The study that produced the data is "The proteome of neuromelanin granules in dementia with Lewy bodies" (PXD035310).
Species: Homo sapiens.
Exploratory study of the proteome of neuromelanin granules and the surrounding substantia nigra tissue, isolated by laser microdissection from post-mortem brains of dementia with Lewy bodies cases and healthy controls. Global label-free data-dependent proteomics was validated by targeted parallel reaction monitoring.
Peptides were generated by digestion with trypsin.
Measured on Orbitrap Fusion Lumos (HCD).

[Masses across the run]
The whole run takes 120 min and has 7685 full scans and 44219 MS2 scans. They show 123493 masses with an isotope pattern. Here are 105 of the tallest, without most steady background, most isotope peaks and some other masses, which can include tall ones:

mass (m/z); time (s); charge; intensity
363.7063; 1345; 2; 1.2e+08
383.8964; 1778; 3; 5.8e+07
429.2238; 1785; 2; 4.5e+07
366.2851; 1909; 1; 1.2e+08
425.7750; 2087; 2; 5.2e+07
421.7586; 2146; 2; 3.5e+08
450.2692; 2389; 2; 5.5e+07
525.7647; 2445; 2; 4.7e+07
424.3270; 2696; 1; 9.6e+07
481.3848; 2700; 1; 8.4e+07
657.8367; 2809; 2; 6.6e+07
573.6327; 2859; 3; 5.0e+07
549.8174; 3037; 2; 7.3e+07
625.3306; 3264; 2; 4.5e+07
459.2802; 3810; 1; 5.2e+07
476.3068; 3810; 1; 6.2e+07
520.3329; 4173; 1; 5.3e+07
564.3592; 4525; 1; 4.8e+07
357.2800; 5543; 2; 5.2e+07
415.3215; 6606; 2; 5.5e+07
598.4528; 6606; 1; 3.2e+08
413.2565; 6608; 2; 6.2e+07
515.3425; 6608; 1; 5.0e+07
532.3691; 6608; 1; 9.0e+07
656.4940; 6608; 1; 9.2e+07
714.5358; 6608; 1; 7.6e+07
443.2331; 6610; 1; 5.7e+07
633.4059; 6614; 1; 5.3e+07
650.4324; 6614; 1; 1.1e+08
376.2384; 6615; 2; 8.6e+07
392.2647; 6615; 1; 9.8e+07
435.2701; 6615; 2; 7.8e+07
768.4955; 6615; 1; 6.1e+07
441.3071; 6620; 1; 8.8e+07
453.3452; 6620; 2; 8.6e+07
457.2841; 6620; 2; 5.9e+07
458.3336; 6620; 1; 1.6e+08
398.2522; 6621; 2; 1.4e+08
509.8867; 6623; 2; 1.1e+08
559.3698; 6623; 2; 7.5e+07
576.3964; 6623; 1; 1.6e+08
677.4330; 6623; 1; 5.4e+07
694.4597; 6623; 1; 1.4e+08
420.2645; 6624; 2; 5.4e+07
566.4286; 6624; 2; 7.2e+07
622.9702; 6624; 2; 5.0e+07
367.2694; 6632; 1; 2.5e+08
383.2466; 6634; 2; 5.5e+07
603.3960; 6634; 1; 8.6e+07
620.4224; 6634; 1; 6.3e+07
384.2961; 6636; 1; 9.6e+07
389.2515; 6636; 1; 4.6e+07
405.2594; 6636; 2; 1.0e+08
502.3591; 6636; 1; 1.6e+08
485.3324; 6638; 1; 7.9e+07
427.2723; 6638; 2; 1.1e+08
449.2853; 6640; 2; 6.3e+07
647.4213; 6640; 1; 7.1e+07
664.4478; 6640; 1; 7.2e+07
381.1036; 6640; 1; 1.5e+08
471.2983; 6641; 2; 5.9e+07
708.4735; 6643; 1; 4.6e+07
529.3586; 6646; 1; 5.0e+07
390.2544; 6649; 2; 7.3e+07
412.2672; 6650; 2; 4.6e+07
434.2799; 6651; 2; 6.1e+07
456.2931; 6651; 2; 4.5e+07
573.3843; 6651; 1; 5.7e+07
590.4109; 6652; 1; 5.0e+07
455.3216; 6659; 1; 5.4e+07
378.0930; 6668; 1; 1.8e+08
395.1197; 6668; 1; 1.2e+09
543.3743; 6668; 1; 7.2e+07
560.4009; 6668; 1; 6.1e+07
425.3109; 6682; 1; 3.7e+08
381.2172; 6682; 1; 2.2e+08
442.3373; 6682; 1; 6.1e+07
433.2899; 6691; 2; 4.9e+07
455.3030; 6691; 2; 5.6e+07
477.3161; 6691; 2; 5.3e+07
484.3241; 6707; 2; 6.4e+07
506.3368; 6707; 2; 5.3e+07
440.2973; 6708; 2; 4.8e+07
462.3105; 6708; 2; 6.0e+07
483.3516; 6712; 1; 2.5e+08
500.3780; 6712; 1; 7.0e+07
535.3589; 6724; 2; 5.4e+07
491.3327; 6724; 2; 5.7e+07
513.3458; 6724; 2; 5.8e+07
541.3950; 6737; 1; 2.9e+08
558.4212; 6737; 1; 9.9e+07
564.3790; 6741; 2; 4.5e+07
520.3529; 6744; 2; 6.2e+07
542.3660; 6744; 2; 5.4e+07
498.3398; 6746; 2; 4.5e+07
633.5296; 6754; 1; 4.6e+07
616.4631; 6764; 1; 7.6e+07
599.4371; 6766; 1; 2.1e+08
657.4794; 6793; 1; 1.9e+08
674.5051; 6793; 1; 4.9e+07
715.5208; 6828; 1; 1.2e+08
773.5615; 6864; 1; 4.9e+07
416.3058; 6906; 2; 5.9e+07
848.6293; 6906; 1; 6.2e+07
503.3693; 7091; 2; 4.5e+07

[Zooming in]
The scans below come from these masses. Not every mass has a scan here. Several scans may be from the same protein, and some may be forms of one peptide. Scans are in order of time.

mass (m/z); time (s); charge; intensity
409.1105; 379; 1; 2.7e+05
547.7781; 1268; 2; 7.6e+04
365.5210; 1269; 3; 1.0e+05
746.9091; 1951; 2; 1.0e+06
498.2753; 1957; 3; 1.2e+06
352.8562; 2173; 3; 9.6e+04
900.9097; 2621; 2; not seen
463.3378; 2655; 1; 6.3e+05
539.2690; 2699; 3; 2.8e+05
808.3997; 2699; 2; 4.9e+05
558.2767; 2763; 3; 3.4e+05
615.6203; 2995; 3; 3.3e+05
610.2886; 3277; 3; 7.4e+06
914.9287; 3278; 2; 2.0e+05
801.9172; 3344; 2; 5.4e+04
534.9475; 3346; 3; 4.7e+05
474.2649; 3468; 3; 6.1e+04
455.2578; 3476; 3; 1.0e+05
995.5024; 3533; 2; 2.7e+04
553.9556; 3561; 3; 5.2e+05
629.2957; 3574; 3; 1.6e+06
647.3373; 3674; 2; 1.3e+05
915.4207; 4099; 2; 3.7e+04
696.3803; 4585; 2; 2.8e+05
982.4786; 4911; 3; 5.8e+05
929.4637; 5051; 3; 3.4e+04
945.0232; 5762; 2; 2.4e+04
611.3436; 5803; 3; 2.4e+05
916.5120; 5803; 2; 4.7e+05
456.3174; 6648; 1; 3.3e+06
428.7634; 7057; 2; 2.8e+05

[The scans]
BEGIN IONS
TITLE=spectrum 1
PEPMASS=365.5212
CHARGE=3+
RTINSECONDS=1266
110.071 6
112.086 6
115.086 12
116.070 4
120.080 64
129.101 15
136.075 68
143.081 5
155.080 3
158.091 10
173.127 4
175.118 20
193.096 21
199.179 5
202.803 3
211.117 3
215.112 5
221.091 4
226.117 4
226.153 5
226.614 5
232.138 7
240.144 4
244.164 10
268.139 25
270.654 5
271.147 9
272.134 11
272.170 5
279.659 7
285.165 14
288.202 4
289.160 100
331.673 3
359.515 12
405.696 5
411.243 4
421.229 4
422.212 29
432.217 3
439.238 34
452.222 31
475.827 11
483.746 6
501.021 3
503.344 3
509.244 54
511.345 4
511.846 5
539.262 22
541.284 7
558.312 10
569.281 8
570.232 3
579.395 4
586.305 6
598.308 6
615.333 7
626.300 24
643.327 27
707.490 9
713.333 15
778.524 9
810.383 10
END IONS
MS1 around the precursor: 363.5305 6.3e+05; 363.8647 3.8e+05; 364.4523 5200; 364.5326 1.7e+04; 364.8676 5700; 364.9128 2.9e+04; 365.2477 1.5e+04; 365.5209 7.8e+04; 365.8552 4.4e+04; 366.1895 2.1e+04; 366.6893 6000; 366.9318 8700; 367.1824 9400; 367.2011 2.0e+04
First choice: QRPGFGYGGR (0.99)
Protein: Myelin basic protein (MBP, P02686)
Fragment annotation: 112.086 imm(R-NH3), 120.080 imm(F), 136.075 imm(Y), 155.080 int(PG), 158.091 y1-NH3, 175.118 y1, 193.096 int(GY-CO), 211.117 b4-H2O^2, 215.112 y2-NH3, 221.091 int(GY), 226.614 y4^2, 232.138 y2, 268.139 b2-NH3, 272.134 y3-NH3, 285.165 b2, 289.160 y3, 359.515 precursor-H2O^3, 405.696 y8^2, 411.243 a4, 421.229 b4-H2O, 422.212 b4-NH3, 439.238 b4, 452.222 y4, 483.746 y9^2, 509.244 y5, 558.312 a5, 569.281 b5-NH3, 586.305 b5, 615.333 a6, 626.300 b6-NH3, 643.327 b6, 713.333 y7, 810.383 y8

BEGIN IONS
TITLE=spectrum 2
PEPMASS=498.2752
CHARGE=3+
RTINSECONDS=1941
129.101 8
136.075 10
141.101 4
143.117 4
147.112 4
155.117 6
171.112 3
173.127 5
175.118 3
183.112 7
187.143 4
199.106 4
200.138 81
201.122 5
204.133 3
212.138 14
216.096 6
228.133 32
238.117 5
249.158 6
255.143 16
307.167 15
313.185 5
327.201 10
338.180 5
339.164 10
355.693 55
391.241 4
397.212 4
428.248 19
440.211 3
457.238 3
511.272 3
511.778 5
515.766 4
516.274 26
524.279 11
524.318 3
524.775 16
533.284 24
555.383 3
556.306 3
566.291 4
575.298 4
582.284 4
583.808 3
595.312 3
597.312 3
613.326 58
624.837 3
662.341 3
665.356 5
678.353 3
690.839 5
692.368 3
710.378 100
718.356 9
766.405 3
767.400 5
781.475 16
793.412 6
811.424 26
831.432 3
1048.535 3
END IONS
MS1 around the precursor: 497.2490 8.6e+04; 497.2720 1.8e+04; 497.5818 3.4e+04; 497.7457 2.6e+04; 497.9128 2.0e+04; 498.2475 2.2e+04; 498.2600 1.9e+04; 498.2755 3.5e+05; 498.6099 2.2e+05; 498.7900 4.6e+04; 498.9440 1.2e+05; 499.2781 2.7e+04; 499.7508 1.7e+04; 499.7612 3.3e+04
First choice: NIVTPR[Deamidated]TPPPSQGK (0.90)
Protein: Myelin basic protein (MBP, P02686)
Fragment annotation: 129.101 y1-H2O, 147.112 y1, 171.112 int(TP-CO), 173.127 int(VT-CO), 183.112 int(VT-H2O), 199.106 int(TP), 200.138 a2, 201.122 int(VT), 204.133 y2, 216.096 int(SQ), 228.133 b2, 255.143 int(PR[Deamidated]), 307.167 y6^2, 327.201 b3, 355.693 y7^2, 397.212 y8-H2O^2, 428.248 b4, 457.238 int(TPR[Deamidated]T), 516.274 y5, 524.279 y10-H2O^2, 524.775 y10-NH3^2, 533.284 y10^2, 575.298 y11-NH3^2, 583.808 y11^2, 595.312 y6-H2O, 613.326 y6, 665.356 b6-NH3, 692.368 y7-H2O, 710.378 y7, 766.405 b7-NH3, 793.412 y8-H2O, 811.424 y8, 1048.535 y10-NH3

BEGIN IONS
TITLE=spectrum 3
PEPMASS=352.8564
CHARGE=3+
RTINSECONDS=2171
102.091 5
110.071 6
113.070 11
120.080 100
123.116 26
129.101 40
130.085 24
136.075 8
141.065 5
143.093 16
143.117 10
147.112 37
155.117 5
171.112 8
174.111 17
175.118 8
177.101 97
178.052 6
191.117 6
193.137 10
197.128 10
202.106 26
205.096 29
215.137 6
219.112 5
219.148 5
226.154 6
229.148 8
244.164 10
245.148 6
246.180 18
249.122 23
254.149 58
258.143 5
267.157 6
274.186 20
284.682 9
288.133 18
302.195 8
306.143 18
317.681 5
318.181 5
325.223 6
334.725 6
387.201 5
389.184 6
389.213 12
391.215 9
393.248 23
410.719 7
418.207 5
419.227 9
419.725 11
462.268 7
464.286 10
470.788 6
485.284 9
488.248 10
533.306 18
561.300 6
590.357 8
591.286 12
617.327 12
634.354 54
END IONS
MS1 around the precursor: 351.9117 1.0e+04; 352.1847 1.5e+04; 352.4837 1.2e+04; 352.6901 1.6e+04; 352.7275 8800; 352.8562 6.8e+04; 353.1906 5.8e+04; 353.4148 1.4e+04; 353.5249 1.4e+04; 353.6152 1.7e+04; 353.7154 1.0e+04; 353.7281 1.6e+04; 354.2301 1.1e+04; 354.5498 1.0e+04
First choice: [Carbamidomethyl]-LGFMSAFVK (0.55); alternatively LGFM[Carbamidomethyl]SAFVK (0.15)
Protein: Dihydrolipoyllysine-residue succinyltransferase component of 2-oxoglutarate dehydrogenase complex, mitochondrial (DLST, P36957), if the peptide is right
Fragment annotation for the first candidate: 120.080 imm(F), 129.101 y1-H2O, 130.085 y1-NH3, 143.117 a1, 147.112 y1, 171.112 b1, 197.128 y3^2, 246.180 y2, 267.157 y5-H2O^2, 288.133 int(SAF-H2O), 306.143 int(SAF), 318.181 int(AFV), 393.248 y3, 464.286 y4, 533.306 y5-H2O

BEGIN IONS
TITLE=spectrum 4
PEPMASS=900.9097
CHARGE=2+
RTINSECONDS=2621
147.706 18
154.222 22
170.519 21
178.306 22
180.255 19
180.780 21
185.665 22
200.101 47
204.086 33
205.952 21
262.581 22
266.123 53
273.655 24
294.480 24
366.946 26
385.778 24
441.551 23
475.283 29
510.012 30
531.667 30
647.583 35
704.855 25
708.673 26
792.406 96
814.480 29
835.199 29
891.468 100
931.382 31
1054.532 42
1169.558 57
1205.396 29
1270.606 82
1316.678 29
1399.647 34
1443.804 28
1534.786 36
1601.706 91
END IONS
First choice: AQDSETDYVTTDNLTK (0.99)
Protein: Reticulon-4 (RTN4, Q9NQC3)
Fragment annotation: 200.101 b2, 475.283 y4, 792.406 y7, 891.468 y8, 1054.532 y9, 1169.558 y10, 1270.606 y11, 1399.647 y12, 1601.706 y14

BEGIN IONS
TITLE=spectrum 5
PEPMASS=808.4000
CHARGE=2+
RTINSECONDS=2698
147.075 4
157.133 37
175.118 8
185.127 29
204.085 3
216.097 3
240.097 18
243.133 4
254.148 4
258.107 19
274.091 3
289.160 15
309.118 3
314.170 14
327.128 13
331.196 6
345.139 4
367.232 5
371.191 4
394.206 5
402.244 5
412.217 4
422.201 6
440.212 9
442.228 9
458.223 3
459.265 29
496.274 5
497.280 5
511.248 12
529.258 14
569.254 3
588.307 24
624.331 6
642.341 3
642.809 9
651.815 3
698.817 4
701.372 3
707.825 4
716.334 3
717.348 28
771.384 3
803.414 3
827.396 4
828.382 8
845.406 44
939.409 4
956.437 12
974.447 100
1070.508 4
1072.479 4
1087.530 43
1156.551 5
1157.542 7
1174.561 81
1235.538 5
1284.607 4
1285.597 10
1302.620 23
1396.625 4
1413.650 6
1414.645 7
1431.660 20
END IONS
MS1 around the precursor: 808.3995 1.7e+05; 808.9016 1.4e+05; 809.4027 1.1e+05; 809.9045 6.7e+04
First choice: AIEQSIEQEEGLNR (0.99)
Protein: Syntaxin-1B (STX1B, P61266)
Fragment annotation: 157.133 a2, 175.118 y1, 185.127 b2, 216.097 int(QS), 240.097 int(EQ-H2O), 243.133 int(IE), 258.107 int(EQ), 289.160 y2, 314.170 b3, 327.128 int(EQS-H2O), 345.139 int(EQS), 371.191 int(IEQ), 402.244 y3, 442.228 b4, 458.223 int(IEQS), 459.265 y4, 511.248 b5-H2O, 529.258 b5, 588.307 y5, 624.331 b6-H2O, 642.341 b6, 642.809 y11-H2O^2, 651.815 y11^2, 707.825 y12-NH3^2, 716.334 y12^2, 717.348 y6, 771.384 b7, 827.396 y7-H2O, 828.382 y7-NH3, 845.406 y7, 956.437 y8-H2O, 974.447 y8, 1070.508 y9-NH3, 1087.530 y9, 1156.551 y10-H2O, 1174.561 y10, 1284.607 y11-H2O, 1285.597 y11-NH3, 1302.620 y11, 1413.650 y12-H2O, 1414.645 y12-NH3, 1431.660 y12

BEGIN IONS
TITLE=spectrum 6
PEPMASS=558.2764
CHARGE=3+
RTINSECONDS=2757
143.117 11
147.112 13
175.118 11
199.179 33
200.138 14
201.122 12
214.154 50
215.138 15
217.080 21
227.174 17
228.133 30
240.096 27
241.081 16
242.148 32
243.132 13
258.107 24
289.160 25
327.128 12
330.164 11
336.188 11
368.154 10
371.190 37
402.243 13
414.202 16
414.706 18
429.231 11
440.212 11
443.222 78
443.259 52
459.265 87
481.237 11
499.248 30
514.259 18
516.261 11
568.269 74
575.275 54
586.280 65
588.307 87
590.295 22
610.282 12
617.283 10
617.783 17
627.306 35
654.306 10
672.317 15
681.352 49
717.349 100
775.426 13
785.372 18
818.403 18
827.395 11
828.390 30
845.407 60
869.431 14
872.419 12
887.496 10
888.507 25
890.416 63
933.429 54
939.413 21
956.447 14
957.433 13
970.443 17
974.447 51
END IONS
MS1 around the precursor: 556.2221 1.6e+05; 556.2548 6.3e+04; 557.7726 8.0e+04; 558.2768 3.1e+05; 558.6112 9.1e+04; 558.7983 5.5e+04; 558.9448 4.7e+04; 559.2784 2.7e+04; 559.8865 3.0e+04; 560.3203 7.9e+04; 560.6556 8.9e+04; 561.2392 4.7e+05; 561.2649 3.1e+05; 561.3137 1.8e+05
Compared with scan 5, this peptide measures about 57.02 Da heavier. The peaks in common include that scan's y1, y2, y3, y4, y5, y6, y7 and y8. Moved by the same mass: that scan's b2 to 242.148, b3 to 371.190, b4 to 499.248, b5 to 586.280.
First choice: [Carbamidomethyl]-AIEQSIEQEEGLNR (0.75)
Protein: Syntaxin-1B (STX1B, P61266), if the peptide is right
Fragment annotation: 175.118 y1, 200.138 int(LN-CO), 201.122 int(SI), 214.154 a2, 215.138 int(IE-CO), 228.133 int(LN), 240.096 int(EQ-H2O), 242.148 b2, 243.132 int(IE), 258.107 int(EQ), 289.160 y2, 330.164 int(SIE), 371.190 b3, 402.243 y3, 414.202 y7-H2O^2, 459.265 y4, 481.237 b4-H2O, 499.248 b4, 568.269 b5-H2O, 586.280 b5, 588.307 y5, 681.352 b6-H2O, 717.349 y6, 827.395 y7-H2O, 845.407 y7, 956.447 y8-H2O, 974.447 y8

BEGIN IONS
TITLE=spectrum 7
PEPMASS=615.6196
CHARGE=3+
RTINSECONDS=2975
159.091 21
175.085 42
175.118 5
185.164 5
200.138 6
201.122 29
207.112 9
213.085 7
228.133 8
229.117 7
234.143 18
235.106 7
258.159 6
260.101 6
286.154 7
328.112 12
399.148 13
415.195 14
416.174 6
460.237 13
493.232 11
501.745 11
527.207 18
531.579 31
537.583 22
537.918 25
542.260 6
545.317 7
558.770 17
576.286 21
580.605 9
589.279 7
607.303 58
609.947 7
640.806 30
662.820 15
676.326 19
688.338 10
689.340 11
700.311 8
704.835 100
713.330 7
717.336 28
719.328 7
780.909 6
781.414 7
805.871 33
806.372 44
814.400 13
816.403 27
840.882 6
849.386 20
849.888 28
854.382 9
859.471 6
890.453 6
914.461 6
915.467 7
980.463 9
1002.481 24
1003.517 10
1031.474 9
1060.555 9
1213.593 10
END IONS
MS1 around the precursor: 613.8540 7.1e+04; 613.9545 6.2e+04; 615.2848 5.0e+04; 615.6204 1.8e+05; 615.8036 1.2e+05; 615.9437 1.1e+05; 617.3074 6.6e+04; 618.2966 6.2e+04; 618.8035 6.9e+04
First choice: FSW[Oxidation]GAEGQRPGFGYGGR (0.90)
Protein: Myelin basic protein (MBP, P02686)
Fragment annotation: 159.091 imm(W), 175.118 y1, 207.112 a2, 235.106 b2, 537.583 y15^3, 537.918 y15^3+i, 576.286 y11^2, 609.947 precursor-NH3^3, 640.806 y12^2, 676.326 y13^2, 704.835 y14^2, 713.330 y7, 805.871 y15^2, 806.372 y15^2+i, 840.882 y16-NH3^2, 849.386 y16^2, 849.888 y16^2+i

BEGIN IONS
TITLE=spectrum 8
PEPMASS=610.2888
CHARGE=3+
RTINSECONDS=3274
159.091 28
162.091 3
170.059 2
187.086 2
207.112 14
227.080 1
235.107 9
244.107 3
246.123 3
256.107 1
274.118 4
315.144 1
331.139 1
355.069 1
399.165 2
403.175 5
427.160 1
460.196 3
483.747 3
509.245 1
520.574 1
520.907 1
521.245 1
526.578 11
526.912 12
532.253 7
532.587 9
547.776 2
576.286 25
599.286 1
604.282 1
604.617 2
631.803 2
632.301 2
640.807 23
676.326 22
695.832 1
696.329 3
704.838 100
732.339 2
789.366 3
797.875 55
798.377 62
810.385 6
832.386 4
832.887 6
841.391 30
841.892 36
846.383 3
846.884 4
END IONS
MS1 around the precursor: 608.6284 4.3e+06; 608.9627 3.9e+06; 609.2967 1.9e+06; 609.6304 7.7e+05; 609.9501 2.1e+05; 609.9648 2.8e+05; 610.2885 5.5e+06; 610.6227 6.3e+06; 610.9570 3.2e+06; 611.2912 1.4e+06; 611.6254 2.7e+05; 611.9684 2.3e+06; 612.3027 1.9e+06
Compared with scan 7, the neutral mass is about 15.99 Da lighter. Shared peaks include that scan's b2, y11^2, y12^2, y13^2 and y14^2. Shifted by that mass, divided by the ion's charge: scan 7's y15^2 to 797.875, y15^3 to 532.253, y16^2 to 841.391.
First choice: FSWGAEGQRPGFGYGGR (0.99)
Protein: Myelin basic protein (MBP, P02686)
Fragment annotation: 159.091 imm(W), 207.112 a2, 235.107 b2, 244.107 int(WG), 246.123 int(SW-CO), 256.107 int(SW-H2O), 274.118 int(SW), 315.144 int(WGA), 331.139 int(SWG), 403.175 b3-H2O, 460.196 b4-H2O, 483.747 y9^2, 509.245 y5, 532.253 y15^3, 532.587 y15^3+i, 547.776 y10^2, 576.286 y11^2, 604.282 precursor-H2O^3, 604.617 precursor-NH3^3, 631.803 y12-H2O^2, 632.301 y12-H2O^2+i, 640.807 y12^2, 676.326 y13^2, 695.832 y14-H2O^2, 696.329 y14-NH3^2, 704.838 y14^2, 789.366 y15-NH3^2, 797.875 y15^2, 798.377 y15^2+i, 810.385 y8, 832.386 y16-H2O^2, 832.887 y16-H2O^2+i, 841.391 y16^2, 841.892 y16^2+i

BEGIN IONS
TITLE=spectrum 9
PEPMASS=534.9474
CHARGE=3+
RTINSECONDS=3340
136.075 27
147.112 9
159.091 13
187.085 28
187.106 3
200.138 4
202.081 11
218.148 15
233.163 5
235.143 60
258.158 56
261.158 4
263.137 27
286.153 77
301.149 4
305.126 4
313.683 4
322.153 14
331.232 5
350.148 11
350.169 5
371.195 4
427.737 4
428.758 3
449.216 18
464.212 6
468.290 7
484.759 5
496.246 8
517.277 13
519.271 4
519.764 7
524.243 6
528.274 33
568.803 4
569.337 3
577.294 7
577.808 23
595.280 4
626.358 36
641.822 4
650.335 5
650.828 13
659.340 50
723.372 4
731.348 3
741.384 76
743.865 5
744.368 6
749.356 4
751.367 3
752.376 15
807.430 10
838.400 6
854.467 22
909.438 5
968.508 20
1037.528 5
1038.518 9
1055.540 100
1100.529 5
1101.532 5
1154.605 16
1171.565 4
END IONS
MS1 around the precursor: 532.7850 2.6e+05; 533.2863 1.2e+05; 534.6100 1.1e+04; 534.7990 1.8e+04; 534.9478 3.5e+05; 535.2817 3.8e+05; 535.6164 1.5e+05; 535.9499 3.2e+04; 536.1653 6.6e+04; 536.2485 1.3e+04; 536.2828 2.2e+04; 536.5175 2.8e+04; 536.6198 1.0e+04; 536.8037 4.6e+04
First choice: VWYVSNIDGTHIAK (0.99)
Protein: Glucose-6-phosphate isomerase (GPI, P06744)
Fragment annotation: 136.075 imm(Y), 147.112 y1, 159.091 imm(W), 187.106 int(VS), 200.138 y2-H2O, 202.081 int(SN), 218.148 y2, 235.143 int(YV-CO), 258.158 a2, 263.137 int(YV), 286.153 b2, 301.149 int(VSN), 313.683 y6^2, 322.153 int(WY-CO), 331.232 y3, 350.148 int(WY), 350.169 int(YVS), 371.195 y7^2, 427.737 y8^2, 449.216 b3, 464.212 int(YVSN), 468.290 y4, 484.759 y9^2, 519.271 y10-H2O^2, 519.764 y10-NH3^2, 528.274 y10^2, 568.803 y11-H2O^2, 569.337 y5, 577.808 y11^2, 626.358 y6, 650.335 y12-H2O^2, 650.828 y12-NH3^2, 659.340 y12^2, 723.372 y7-H2O, 731.348 b6-H2O, 741.384 y7, 743.865 y13-NH3^2, 744.368 y13-NH3^2+i, 749.356 b6, 752.376 y13^2, 854.467 y8, 968.508 y9, 1037.528 y10-H2O, 1038.518 y10-NH3, 1055.540 y10, 1154.605 y11

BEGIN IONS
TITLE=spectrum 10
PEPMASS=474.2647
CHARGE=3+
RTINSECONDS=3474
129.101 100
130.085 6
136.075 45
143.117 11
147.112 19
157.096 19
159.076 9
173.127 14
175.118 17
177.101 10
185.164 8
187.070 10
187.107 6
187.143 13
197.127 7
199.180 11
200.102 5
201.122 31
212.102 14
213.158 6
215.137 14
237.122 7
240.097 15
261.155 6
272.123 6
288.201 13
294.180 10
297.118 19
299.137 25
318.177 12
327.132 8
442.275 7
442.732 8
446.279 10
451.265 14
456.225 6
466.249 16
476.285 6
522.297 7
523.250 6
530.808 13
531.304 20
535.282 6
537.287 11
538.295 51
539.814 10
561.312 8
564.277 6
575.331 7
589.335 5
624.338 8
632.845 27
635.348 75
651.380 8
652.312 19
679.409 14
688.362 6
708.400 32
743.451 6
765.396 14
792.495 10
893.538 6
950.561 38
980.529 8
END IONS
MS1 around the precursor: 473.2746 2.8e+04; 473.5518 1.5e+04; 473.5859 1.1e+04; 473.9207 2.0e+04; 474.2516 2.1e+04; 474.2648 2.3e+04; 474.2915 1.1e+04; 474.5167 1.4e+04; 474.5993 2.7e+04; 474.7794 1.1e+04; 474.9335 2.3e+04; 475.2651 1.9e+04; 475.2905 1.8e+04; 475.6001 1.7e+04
First choice: GVDAQGTLSK[Carbamidomethyl]IFK (0.70)
Protein: Myelin basic protein (MBP, P02686), if the peptide is right
Fragment annotation: 129.101 a2, 130.085 y1-NH3, 147.112 y1, 157.096 b2, 272.123 b3, 294.180 y2, 530.808 y9-H2O^2, 531.304 y9-NH3^2, 539.814 y9^2, 575.331 y10^2, 632.845 y11^2, 679.409 y5, 792.495 y6, 893.538 y7, 950.561 y8

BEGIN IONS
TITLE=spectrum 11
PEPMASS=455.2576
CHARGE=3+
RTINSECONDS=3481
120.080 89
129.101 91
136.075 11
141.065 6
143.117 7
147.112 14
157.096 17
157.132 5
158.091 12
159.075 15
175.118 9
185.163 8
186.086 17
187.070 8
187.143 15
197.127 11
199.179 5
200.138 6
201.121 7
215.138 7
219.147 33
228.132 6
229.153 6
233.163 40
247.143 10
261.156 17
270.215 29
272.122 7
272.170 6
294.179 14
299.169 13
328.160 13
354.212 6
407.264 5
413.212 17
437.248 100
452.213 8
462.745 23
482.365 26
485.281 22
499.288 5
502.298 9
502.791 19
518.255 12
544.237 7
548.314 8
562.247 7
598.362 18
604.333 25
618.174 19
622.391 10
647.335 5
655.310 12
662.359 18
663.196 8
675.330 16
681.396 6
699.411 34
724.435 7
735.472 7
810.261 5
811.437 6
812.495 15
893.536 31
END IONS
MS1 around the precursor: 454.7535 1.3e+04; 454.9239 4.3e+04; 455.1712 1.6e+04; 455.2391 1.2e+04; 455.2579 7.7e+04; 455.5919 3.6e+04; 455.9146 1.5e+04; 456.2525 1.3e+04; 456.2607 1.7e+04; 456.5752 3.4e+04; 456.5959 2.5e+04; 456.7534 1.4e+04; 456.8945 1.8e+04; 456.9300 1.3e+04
First choice: GVDAQGTLSKIFK (0.99)
Protein: Myelin basic protein (MBP, P02686)
Fragment annotation: 120.080 imm(F), 129.101 a2, 147.112 y1, 157.096 b2, 272.122 b3, 294.179 y2, 407.264 y3, 502.298 y9-H2O^2, 502.791 y9-NH3^2, 604.333 y11^2, 622.391 y5, 735.472 y6, 893.536 y8

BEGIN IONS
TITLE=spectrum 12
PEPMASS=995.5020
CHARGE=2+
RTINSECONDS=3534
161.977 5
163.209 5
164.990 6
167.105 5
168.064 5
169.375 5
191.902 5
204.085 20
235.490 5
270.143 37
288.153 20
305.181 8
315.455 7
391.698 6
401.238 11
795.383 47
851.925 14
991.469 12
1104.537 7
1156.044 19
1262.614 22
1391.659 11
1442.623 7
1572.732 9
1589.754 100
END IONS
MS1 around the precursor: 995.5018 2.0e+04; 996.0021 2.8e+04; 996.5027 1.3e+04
First choice: STVLPTEGTLQENVSEASK (0.90)
Protein: Reticulon-4 (RTN4, Q9NQC3)
Fragment annotation: 270.143 b3-H2O, 288.153 b3, 305.181 y3, 401.238 b4, 795.383 y15^2, 851.925 y16^2, 991.469 y9, 1104.537 y10, 1262.614 y12, 1391.659 y13, 1572.732 y15-NH3, 1589.754 y15

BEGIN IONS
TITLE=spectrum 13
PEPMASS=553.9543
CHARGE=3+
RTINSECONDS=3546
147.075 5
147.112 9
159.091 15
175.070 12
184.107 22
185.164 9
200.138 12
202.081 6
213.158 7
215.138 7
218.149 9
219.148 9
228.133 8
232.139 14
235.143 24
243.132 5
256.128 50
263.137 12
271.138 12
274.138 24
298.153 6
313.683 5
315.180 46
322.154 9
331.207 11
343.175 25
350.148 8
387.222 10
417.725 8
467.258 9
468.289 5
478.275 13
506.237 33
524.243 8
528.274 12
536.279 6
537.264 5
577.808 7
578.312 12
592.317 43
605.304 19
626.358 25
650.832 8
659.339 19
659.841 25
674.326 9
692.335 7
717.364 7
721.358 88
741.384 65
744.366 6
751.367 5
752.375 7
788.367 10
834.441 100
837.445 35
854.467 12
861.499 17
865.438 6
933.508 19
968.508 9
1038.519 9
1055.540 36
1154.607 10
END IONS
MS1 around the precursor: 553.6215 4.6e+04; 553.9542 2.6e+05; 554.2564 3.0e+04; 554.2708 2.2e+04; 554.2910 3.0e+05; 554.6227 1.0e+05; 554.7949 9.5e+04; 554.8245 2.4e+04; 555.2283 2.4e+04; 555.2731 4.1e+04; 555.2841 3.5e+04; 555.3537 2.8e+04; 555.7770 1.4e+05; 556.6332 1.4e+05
Relative to scan 9, this peptide measures about 57.02 Da heavier. The peaks in common include that scan's y8, y9, y10, y10^2, y11, y11^2, y12^2 and y13^2. Shifted by that mass: that scan's b2 to 343.175, b3 to 506.237.
First choice: [Carbamidomethyl]-VWYVSNIDGTHIAK (0.85)
Protein: Glucose-6-phosphate isomerase (GPI, P06744)
Fragment annotation: 147.112 y1, 159.091 imm(W), 200.138 y2-H2O, 202.081 int(SN), 218.149 y2, 228.133 int(NI), 235.143 int(YV-CO), 263.137 int(YV), 313.683 y6^2, 315.180 a2, 322.154 int(WY-CO), 343.175 b2, 350.148 int(WY), 468.289 y4, 506.237 b3, 528.274 y10^2, 577.808 y11^2, 605.304 b4, 626.358 y6, 650.832 y12-NH3^2, 659.339 y12^2, 659.841 y12^2+i, 674.326 b5-H2O, 692.335 b5, 741.384 y7, 752.375 y13^2, 788.367 b6-H2O, 837.445 y8-NH3, 854.467 y8, 968.508 y9, 1038.519 y10-NH3, 1055.540 y10, 1154.607 y11

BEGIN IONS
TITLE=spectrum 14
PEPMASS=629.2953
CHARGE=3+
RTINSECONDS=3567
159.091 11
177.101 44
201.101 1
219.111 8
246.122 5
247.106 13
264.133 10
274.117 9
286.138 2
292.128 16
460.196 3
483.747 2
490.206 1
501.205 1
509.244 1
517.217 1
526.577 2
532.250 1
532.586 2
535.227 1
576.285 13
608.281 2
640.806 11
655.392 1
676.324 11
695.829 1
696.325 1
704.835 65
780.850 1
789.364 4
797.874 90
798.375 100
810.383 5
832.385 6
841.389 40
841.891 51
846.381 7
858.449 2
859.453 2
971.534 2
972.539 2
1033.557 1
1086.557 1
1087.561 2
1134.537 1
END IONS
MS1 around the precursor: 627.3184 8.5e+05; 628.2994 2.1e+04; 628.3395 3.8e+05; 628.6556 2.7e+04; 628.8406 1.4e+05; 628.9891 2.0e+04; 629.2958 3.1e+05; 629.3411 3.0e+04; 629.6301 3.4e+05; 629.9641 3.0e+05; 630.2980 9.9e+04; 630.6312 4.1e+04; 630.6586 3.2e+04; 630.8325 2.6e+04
Against scan 8, the neutral mass is about 57.02 Da heavier. Recurring here: scan 8's y9^2, y11^2, y12^2, y13^2, y14^2, y15^2, y15^3 and y16^2. Shifted by that mass: that scan's b2 to 292.128.
First choice: [Carbamidomethyl]-FSWGAEGQRPGFGYGGR (0.80)
Protein: Myelin basic protein (MBP, P02686), if the peptide is right
Fragment annotation: 159.091 imm(W), 177.101 a1, 264.133 a2, 274.117 b2-H2O, 292.128 b2, 460.196 b3-H2O, 483.747 y9^2, 509.244 y5, 517.217 b4-H2O, 532.250 y15^3, 532.586 y15^3+i, 535.227 b4, 576.285 y11^2, 640.806 y12^2, 676.324 y13^2, 695.829 y14-H2O^2, 696.325 y14-NH3^2, 704.835 y14^2, 789.364 y15-NH3^2, 797.874 y15^2, 798.375 y15^2+i, 810.383 y8, 832.385 y16-H2O^2, 841.389 y16^2, 841.891 y16^2+i, 1134.537 y11-NH3

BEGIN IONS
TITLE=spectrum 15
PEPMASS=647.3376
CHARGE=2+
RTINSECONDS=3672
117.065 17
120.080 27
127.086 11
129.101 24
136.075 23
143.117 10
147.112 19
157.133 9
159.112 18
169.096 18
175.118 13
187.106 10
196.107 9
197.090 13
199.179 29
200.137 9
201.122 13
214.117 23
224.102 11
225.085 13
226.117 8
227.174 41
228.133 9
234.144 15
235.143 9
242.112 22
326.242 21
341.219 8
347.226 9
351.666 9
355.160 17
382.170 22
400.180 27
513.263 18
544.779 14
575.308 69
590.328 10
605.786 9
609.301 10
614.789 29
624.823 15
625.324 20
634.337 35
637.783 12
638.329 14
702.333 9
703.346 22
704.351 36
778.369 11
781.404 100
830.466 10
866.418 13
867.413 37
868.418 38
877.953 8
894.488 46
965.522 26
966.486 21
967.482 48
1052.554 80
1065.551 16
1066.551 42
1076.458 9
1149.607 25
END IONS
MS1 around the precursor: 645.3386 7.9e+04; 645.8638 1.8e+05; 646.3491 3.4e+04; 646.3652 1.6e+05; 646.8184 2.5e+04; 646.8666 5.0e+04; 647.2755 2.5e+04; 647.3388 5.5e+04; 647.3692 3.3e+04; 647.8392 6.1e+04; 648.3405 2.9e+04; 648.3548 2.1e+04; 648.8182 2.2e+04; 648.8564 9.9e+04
First choice: [Carbamidomethyl]-SPSAIFSAELSK (0.80)
Protein: Reticulon-4 (RTN4, Q9NQC3), if the peptide is right
Fragment annotation: 117.065 a1, 120.080 imm(F), 129.101 y1-H2O, 147.112 y1, 201.122 int(LS), 214.117 a2, 224.102 b2-H2O, 234.144 y2, 242.112 b2, 347.226 y3, 382.170 b4-H2O, 400.180 b4, 513.263 b5, 575.308 y11^2, 634.337 y6, 638.329 precursor-H2O^2, 781.404 y7, 894.488 y8, 965.522 y9, 1052.554 y10, 1149.607 y11

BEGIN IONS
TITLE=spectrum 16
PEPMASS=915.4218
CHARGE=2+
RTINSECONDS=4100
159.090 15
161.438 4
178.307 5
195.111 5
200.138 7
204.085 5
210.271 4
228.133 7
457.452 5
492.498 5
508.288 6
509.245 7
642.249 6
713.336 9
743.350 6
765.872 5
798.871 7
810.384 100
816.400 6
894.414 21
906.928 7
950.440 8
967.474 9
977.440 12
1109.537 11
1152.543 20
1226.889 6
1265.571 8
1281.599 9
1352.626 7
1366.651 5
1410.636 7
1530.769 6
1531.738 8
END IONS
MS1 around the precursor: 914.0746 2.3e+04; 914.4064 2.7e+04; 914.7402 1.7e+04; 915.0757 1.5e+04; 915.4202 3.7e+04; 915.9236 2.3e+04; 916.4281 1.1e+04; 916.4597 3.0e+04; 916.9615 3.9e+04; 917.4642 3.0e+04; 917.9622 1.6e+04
First choice: FSWGAEGQR[Deamidated]PGFGYGGR (0.40)
Protein: Myelin basic protein (MBP, P02686), if the peptide is right
Fragment annotation: 159.090 imm(W), 509.245 y5, 713.336 y7, 810.384 y8, 950.440 y9-NH3, 967.474 y9, 1152.543 y11, 1281.599 y12, 1352.626 y13

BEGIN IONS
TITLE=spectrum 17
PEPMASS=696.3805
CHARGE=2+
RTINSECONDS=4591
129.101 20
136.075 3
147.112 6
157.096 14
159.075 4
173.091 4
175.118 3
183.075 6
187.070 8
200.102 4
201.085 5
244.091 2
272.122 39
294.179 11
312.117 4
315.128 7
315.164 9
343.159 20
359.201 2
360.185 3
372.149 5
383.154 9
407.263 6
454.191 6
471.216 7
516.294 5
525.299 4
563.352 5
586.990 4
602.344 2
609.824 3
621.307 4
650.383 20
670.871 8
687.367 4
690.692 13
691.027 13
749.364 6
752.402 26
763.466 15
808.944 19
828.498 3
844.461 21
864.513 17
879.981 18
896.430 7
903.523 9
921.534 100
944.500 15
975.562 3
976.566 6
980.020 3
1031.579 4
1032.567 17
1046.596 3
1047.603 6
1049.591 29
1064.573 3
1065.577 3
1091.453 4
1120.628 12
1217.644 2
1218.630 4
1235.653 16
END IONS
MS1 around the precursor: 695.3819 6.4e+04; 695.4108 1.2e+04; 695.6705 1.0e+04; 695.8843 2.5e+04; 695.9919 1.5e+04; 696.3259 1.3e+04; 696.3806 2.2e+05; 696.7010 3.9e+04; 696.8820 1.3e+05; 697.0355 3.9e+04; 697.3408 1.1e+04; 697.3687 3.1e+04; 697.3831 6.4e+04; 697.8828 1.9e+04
Compared with scan 11, the neutral mass is about 28.00 Da heavier. The peaks in common include that scan's b2, b3, y1, y2 and y3. Moved by the same mass: scan 11's y5 to 650.383, y6 to 763.466, y8 to 921.534.
First choice: GVDAQGTLSK[Formyl]IFK (0.90)
Protein: Myelin basic protein (MBP, P02686)
Fragment annotation: 129.101 a2, 147.112 y1, 157.096 b2, 159.075 int(GT), 187.070 int(DA), 200.102 int(AQ), 272.122 b3, 294.179 y2, 315.128 int(DAQ), 315.164 a4, 343.159 b4, 372.149 int(DAQG), 407.263 y3, 454.191 b5-NH3, 471.216 b5, 516.294 y9-H2O^2, 525.299 y9^2, 563.352 y4, 609.824 y11-NH3^2, 650.383 y5, 687.367 precursor-H2O^2, 763.466 y6, 864.513 y7, 903.523 y8-H2O, 921.534 y8, 1031.579 y9-H2O, 1032.567 y9-NH3, 1049.591 y9, 1120.628 y10, 1217.644 y11-H2O, 1218.630 y11-NH3, 1235.653 y11

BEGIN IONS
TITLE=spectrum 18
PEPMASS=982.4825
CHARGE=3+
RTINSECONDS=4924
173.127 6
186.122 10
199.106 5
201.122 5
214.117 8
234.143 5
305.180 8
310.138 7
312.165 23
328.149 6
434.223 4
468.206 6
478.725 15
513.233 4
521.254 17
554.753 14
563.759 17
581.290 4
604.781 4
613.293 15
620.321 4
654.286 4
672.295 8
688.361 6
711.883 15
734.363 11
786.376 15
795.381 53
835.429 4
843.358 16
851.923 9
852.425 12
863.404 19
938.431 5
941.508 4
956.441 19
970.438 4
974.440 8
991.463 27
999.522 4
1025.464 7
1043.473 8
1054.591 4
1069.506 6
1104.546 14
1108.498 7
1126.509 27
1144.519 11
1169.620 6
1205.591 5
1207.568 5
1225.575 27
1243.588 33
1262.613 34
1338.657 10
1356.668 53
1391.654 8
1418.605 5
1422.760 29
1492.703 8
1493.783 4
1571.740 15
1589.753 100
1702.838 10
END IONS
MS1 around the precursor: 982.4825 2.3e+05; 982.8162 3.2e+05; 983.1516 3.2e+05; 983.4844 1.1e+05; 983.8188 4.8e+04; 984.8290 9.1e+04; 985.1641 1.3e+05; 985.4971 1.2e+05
Compared with scan 12, the neutral mass is about 955.44 Da heavier. The peaks in common include scan 12's y3, y9, y10, y12, y13, y15, y15^2 and y16^2. Moved by the same mass: scan 12's b3 to 1243.588 (b11 here), b4 to 1356.668 (b12 here).
First choice: EHEYLGNLSTVLPTEGTLQENVSEASK (0.99)
Protein: Reticulon-4 (RTN4, Q9NQC3)
Fragment annotation: 173.127 int(LS-CO), 186.122 int(NV-CO), 199.106 int(PT), 201.122 int(LS), 214.117 int(NV), 234.143 y2, 305.180 y3, 310.138 int(PTE-H2O), 328.149 int(PTE), 434.223 y4, 478.725 b8^2, 513.233 b9-H2O^2, 521.254 y5, 563.759 b10-H2O^2, 613.293 b11-H2O^2, 620.321 y6, 654.286 b5-H2O, 672.295 b5, 734.363 y7, 786.376 y15-H2O^2, 795.381 y15^2, 843.358 b7, 851.923 y16^2, 852.425 y16^2+i, 863.404 y8, 938.431 b8-H2O, 956.441 b8, 974.440 y9-NH3, 991.463 y9, 1025.464 b9-H2O, 1043.473 b9, 1104.546 y10, 1126.509 b10-H2O, 1144.519 b10, 1205.591 y11, 1225.575 b11-H2O, 1243.588 b11, 1262.613 y12, 1338.657 b12-H2O, 1356.668 b12, 1391.654 y13, 1492.703 y14, 1571.740 y15-H2O, 1589.753 y15, 1702.838 y16

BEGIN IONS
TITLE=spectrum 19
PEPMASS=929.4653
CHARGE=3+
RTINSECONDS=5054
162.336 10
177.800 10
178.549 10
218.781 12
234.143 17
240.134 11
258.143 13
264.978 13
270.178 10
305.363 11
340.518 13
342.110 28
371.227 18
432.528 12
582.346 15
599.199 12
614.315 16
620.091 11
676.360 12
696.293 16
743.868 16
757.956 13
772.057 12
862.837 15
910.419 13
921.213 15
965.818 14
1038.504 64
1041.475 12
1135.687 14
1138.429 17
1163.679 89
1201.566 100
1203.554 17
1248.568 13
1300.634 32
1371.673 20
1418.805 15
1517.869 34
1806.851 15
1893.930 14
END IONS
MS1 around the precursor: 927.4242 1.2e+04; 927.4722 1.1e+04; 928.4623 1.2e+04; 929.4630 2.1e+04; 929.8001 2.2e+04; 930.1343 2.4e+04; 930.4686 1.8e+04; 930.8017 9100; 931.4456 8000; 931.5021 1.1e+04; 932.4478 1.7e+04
First choice: EKIPLQM[Oxidation]EELSTAVYSNDDLFISK (0.90)
Protein: Reticulon-4 (RTN4, Q9NQC3)
Fragment annotation: 234.143 y2, 240.134 b2-H2O, 258.143 b2, 371.227 b3, 614.315 b10^2, 743.868 b13^2, 1038.504 y9, 1201.566 y10, 1300.634 y11, 1371.673 y12

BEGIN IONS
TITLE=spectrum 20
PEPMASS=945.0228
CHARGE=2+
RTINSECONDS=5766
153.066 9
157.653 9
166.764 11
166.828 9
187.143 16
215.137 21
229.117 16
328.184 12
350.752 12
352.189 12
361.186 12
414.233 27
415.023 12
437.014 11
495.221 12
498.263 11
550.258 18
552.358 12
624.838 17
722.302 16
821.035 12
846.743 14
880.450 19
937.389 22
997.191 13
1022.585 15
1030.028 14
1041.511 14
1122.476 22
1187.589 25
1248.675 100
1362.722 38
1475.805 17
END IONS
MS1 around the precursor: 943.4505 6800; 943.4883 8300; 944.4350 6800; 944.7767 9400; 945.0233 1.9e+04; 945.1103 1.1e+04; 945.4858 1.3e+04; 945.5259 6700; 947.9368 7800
First choice: not identified

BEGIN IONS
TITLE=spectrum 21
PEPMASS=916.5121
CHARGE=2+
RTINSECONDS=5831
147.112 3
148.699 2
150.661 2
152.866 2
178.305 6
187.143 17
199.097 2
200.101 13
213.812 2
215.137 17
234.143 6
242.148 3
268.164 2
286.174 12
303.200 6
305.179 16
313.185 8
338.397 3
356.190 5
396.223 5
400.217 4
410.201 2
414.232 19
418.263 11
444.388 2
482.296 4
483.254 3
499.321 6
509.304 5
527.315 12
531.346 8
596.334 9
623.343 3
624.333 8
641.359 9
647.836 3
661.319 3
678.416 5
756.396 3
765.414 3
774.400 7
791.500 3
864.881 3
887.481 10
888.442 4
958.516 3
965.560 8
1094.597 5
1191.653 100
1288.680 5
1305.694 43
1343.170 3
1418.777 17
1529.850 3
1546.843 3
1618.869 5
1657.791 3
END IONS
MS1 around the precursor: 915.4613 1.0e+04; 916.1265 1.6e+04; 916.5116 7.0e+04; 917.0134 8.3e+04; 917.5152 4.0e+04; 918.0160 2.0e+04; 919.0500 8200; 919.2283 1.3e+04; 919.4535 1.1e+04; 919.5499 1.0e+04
First choice: TLAQLNPESSLFIIASK (0.99)
Protein: Glucose-6-phosphate isomerase (GPI, P06744)
Fragment annotation: 147.112 y1, 187.143 a2, 200.101 int(AQ), 215.137 b2, 234.143 y2, 242.148 int(QL), 268.164 b3-H2O, 286.174 b3, 305.179 y3, 313.185 int(LAQ), 356.190 int(QLN), 396.223 b4-H2O, 414.232 b4, 418.263 y4, 499.321 a5, 509.304 b5-H2O, 527.315 b5, 531.346 y5, 596.334 y11^2, 623.343 b6-H2O, 624.333 b6-NH3, 641.359 b6, 661.319 int(PESSLF), 678.416 y6, 765.414 y14-NH3^2, 791.500 y7, 965.560 y9, 1094.597 y10, 1191.653 y11, 1288.680 y12-NH3, 1305.694 y12, 1418.777 y13, 1546.843 y14

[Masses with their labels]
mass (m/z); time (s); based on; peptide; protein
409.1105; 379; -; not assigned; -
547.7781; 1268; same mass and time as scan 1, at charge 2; QRPGFGYGGR; MBP
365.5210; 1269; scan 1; QRPGFGYGGR; MBP
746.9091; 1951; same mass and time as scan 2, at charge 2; NIVTPR[Deamidated]TPPPSQGK; MBP
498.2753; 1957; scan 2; NIVTPR[Deamidated]TPPPSQGK; MBP
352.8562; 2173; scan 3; [Carbamidomethyl]-LGFMSAFVK (uncertain); DLST, if the peptide is right
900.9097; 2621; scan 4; AQDSETDYVTTDNLTK; RTN4
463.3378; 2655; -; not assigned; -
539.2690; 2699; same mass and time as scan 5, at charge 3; AIEQSIEQEEGLNR; STX1B
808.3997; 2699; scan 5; AIEQSIEQEEGLNR; STX1B
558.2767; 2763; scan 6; [Carbamidomethyl]-AIEQSIEQEEGLNR (uncertain); STX1B, if the peptide is right
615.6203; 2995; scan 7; FSW[Oxidation]GAEGQRPGFGYGGR; MBP
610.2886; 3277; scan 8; FSWGAEGQRPGFGYGGR; MBP
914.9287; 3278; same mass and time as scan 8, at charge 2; FSWGAEGQRPGFGYGGR; MBP
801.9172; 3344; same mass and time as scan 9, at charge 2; VWYVSNIDGTHIAK; GPI
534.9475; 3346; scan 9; VWYVSNIDGTHIAK; GPI
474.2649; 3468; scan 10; GVDAQGTLSK[Carbamidomethyl]IFK (uncertain); MBP, if the peptide is right
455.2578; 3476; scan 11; GVDAQGTLSKIFK; MBP
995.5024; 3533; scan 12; STVLPTEGTLQENVSEASK; RTN4
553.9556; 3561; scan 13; [Carbamidomethyl]-VWYVSNIDGTHIAK; GPI
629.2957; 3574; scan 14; [Carbamidomethyl]-FSWGAEGQRPGFGYGGR (uncertain); MBP, if the peptide is right
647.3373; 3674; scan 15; [Carbamidomethyl]-SPSAIFSAELSK (uncertain); RTN4, if the peptide is right
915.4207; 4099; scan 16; FSWGAEGQR[Deamidated]PGFGYGGR (only a guess); MBP, if the peptide is right
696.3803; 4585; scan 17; GVDAQGTLSK[Formyl]IFK; MBP
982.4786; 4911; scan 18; EHEYLGNLSTVLPTEGTLQENVSEASK; RTN4
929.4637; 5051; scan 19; EKIPLQM[Oxidation]EELSTAVYSNDDLFISK; RTN4
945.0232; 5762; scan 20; not assigned; -
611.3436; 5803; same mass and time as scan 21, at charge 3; TLAQLNPESSLFIIASK; GPI
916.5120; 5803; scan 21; TLAQLNPESSLFIIASK; GPI
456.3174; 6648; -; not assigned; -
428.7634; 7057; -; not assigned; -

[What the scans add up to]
- Scans 1, 2, 7, 8, 11 and 17: 4 peptides of Myelin basic protein (MBP, P02686). These scans cover residues 226-239, 248-264 and 277-289 of its 304 residues. Scans 10, 14 and 16 may belong here too.
- Scans 4, 12, 18 and 19: 4 peptides of Reticulon-4 (RTN4, Q9NQC3). These scans cover residues 248-274, 522-537 and 826-849 of its 1192 residues. Scan 15 may belong here too.
- Scans 9, 13 and 21: 2 peptides of Glucose-6-phosphate isomerase (GPI, P06744). These scans cover residues 181-211 of its 558 residues.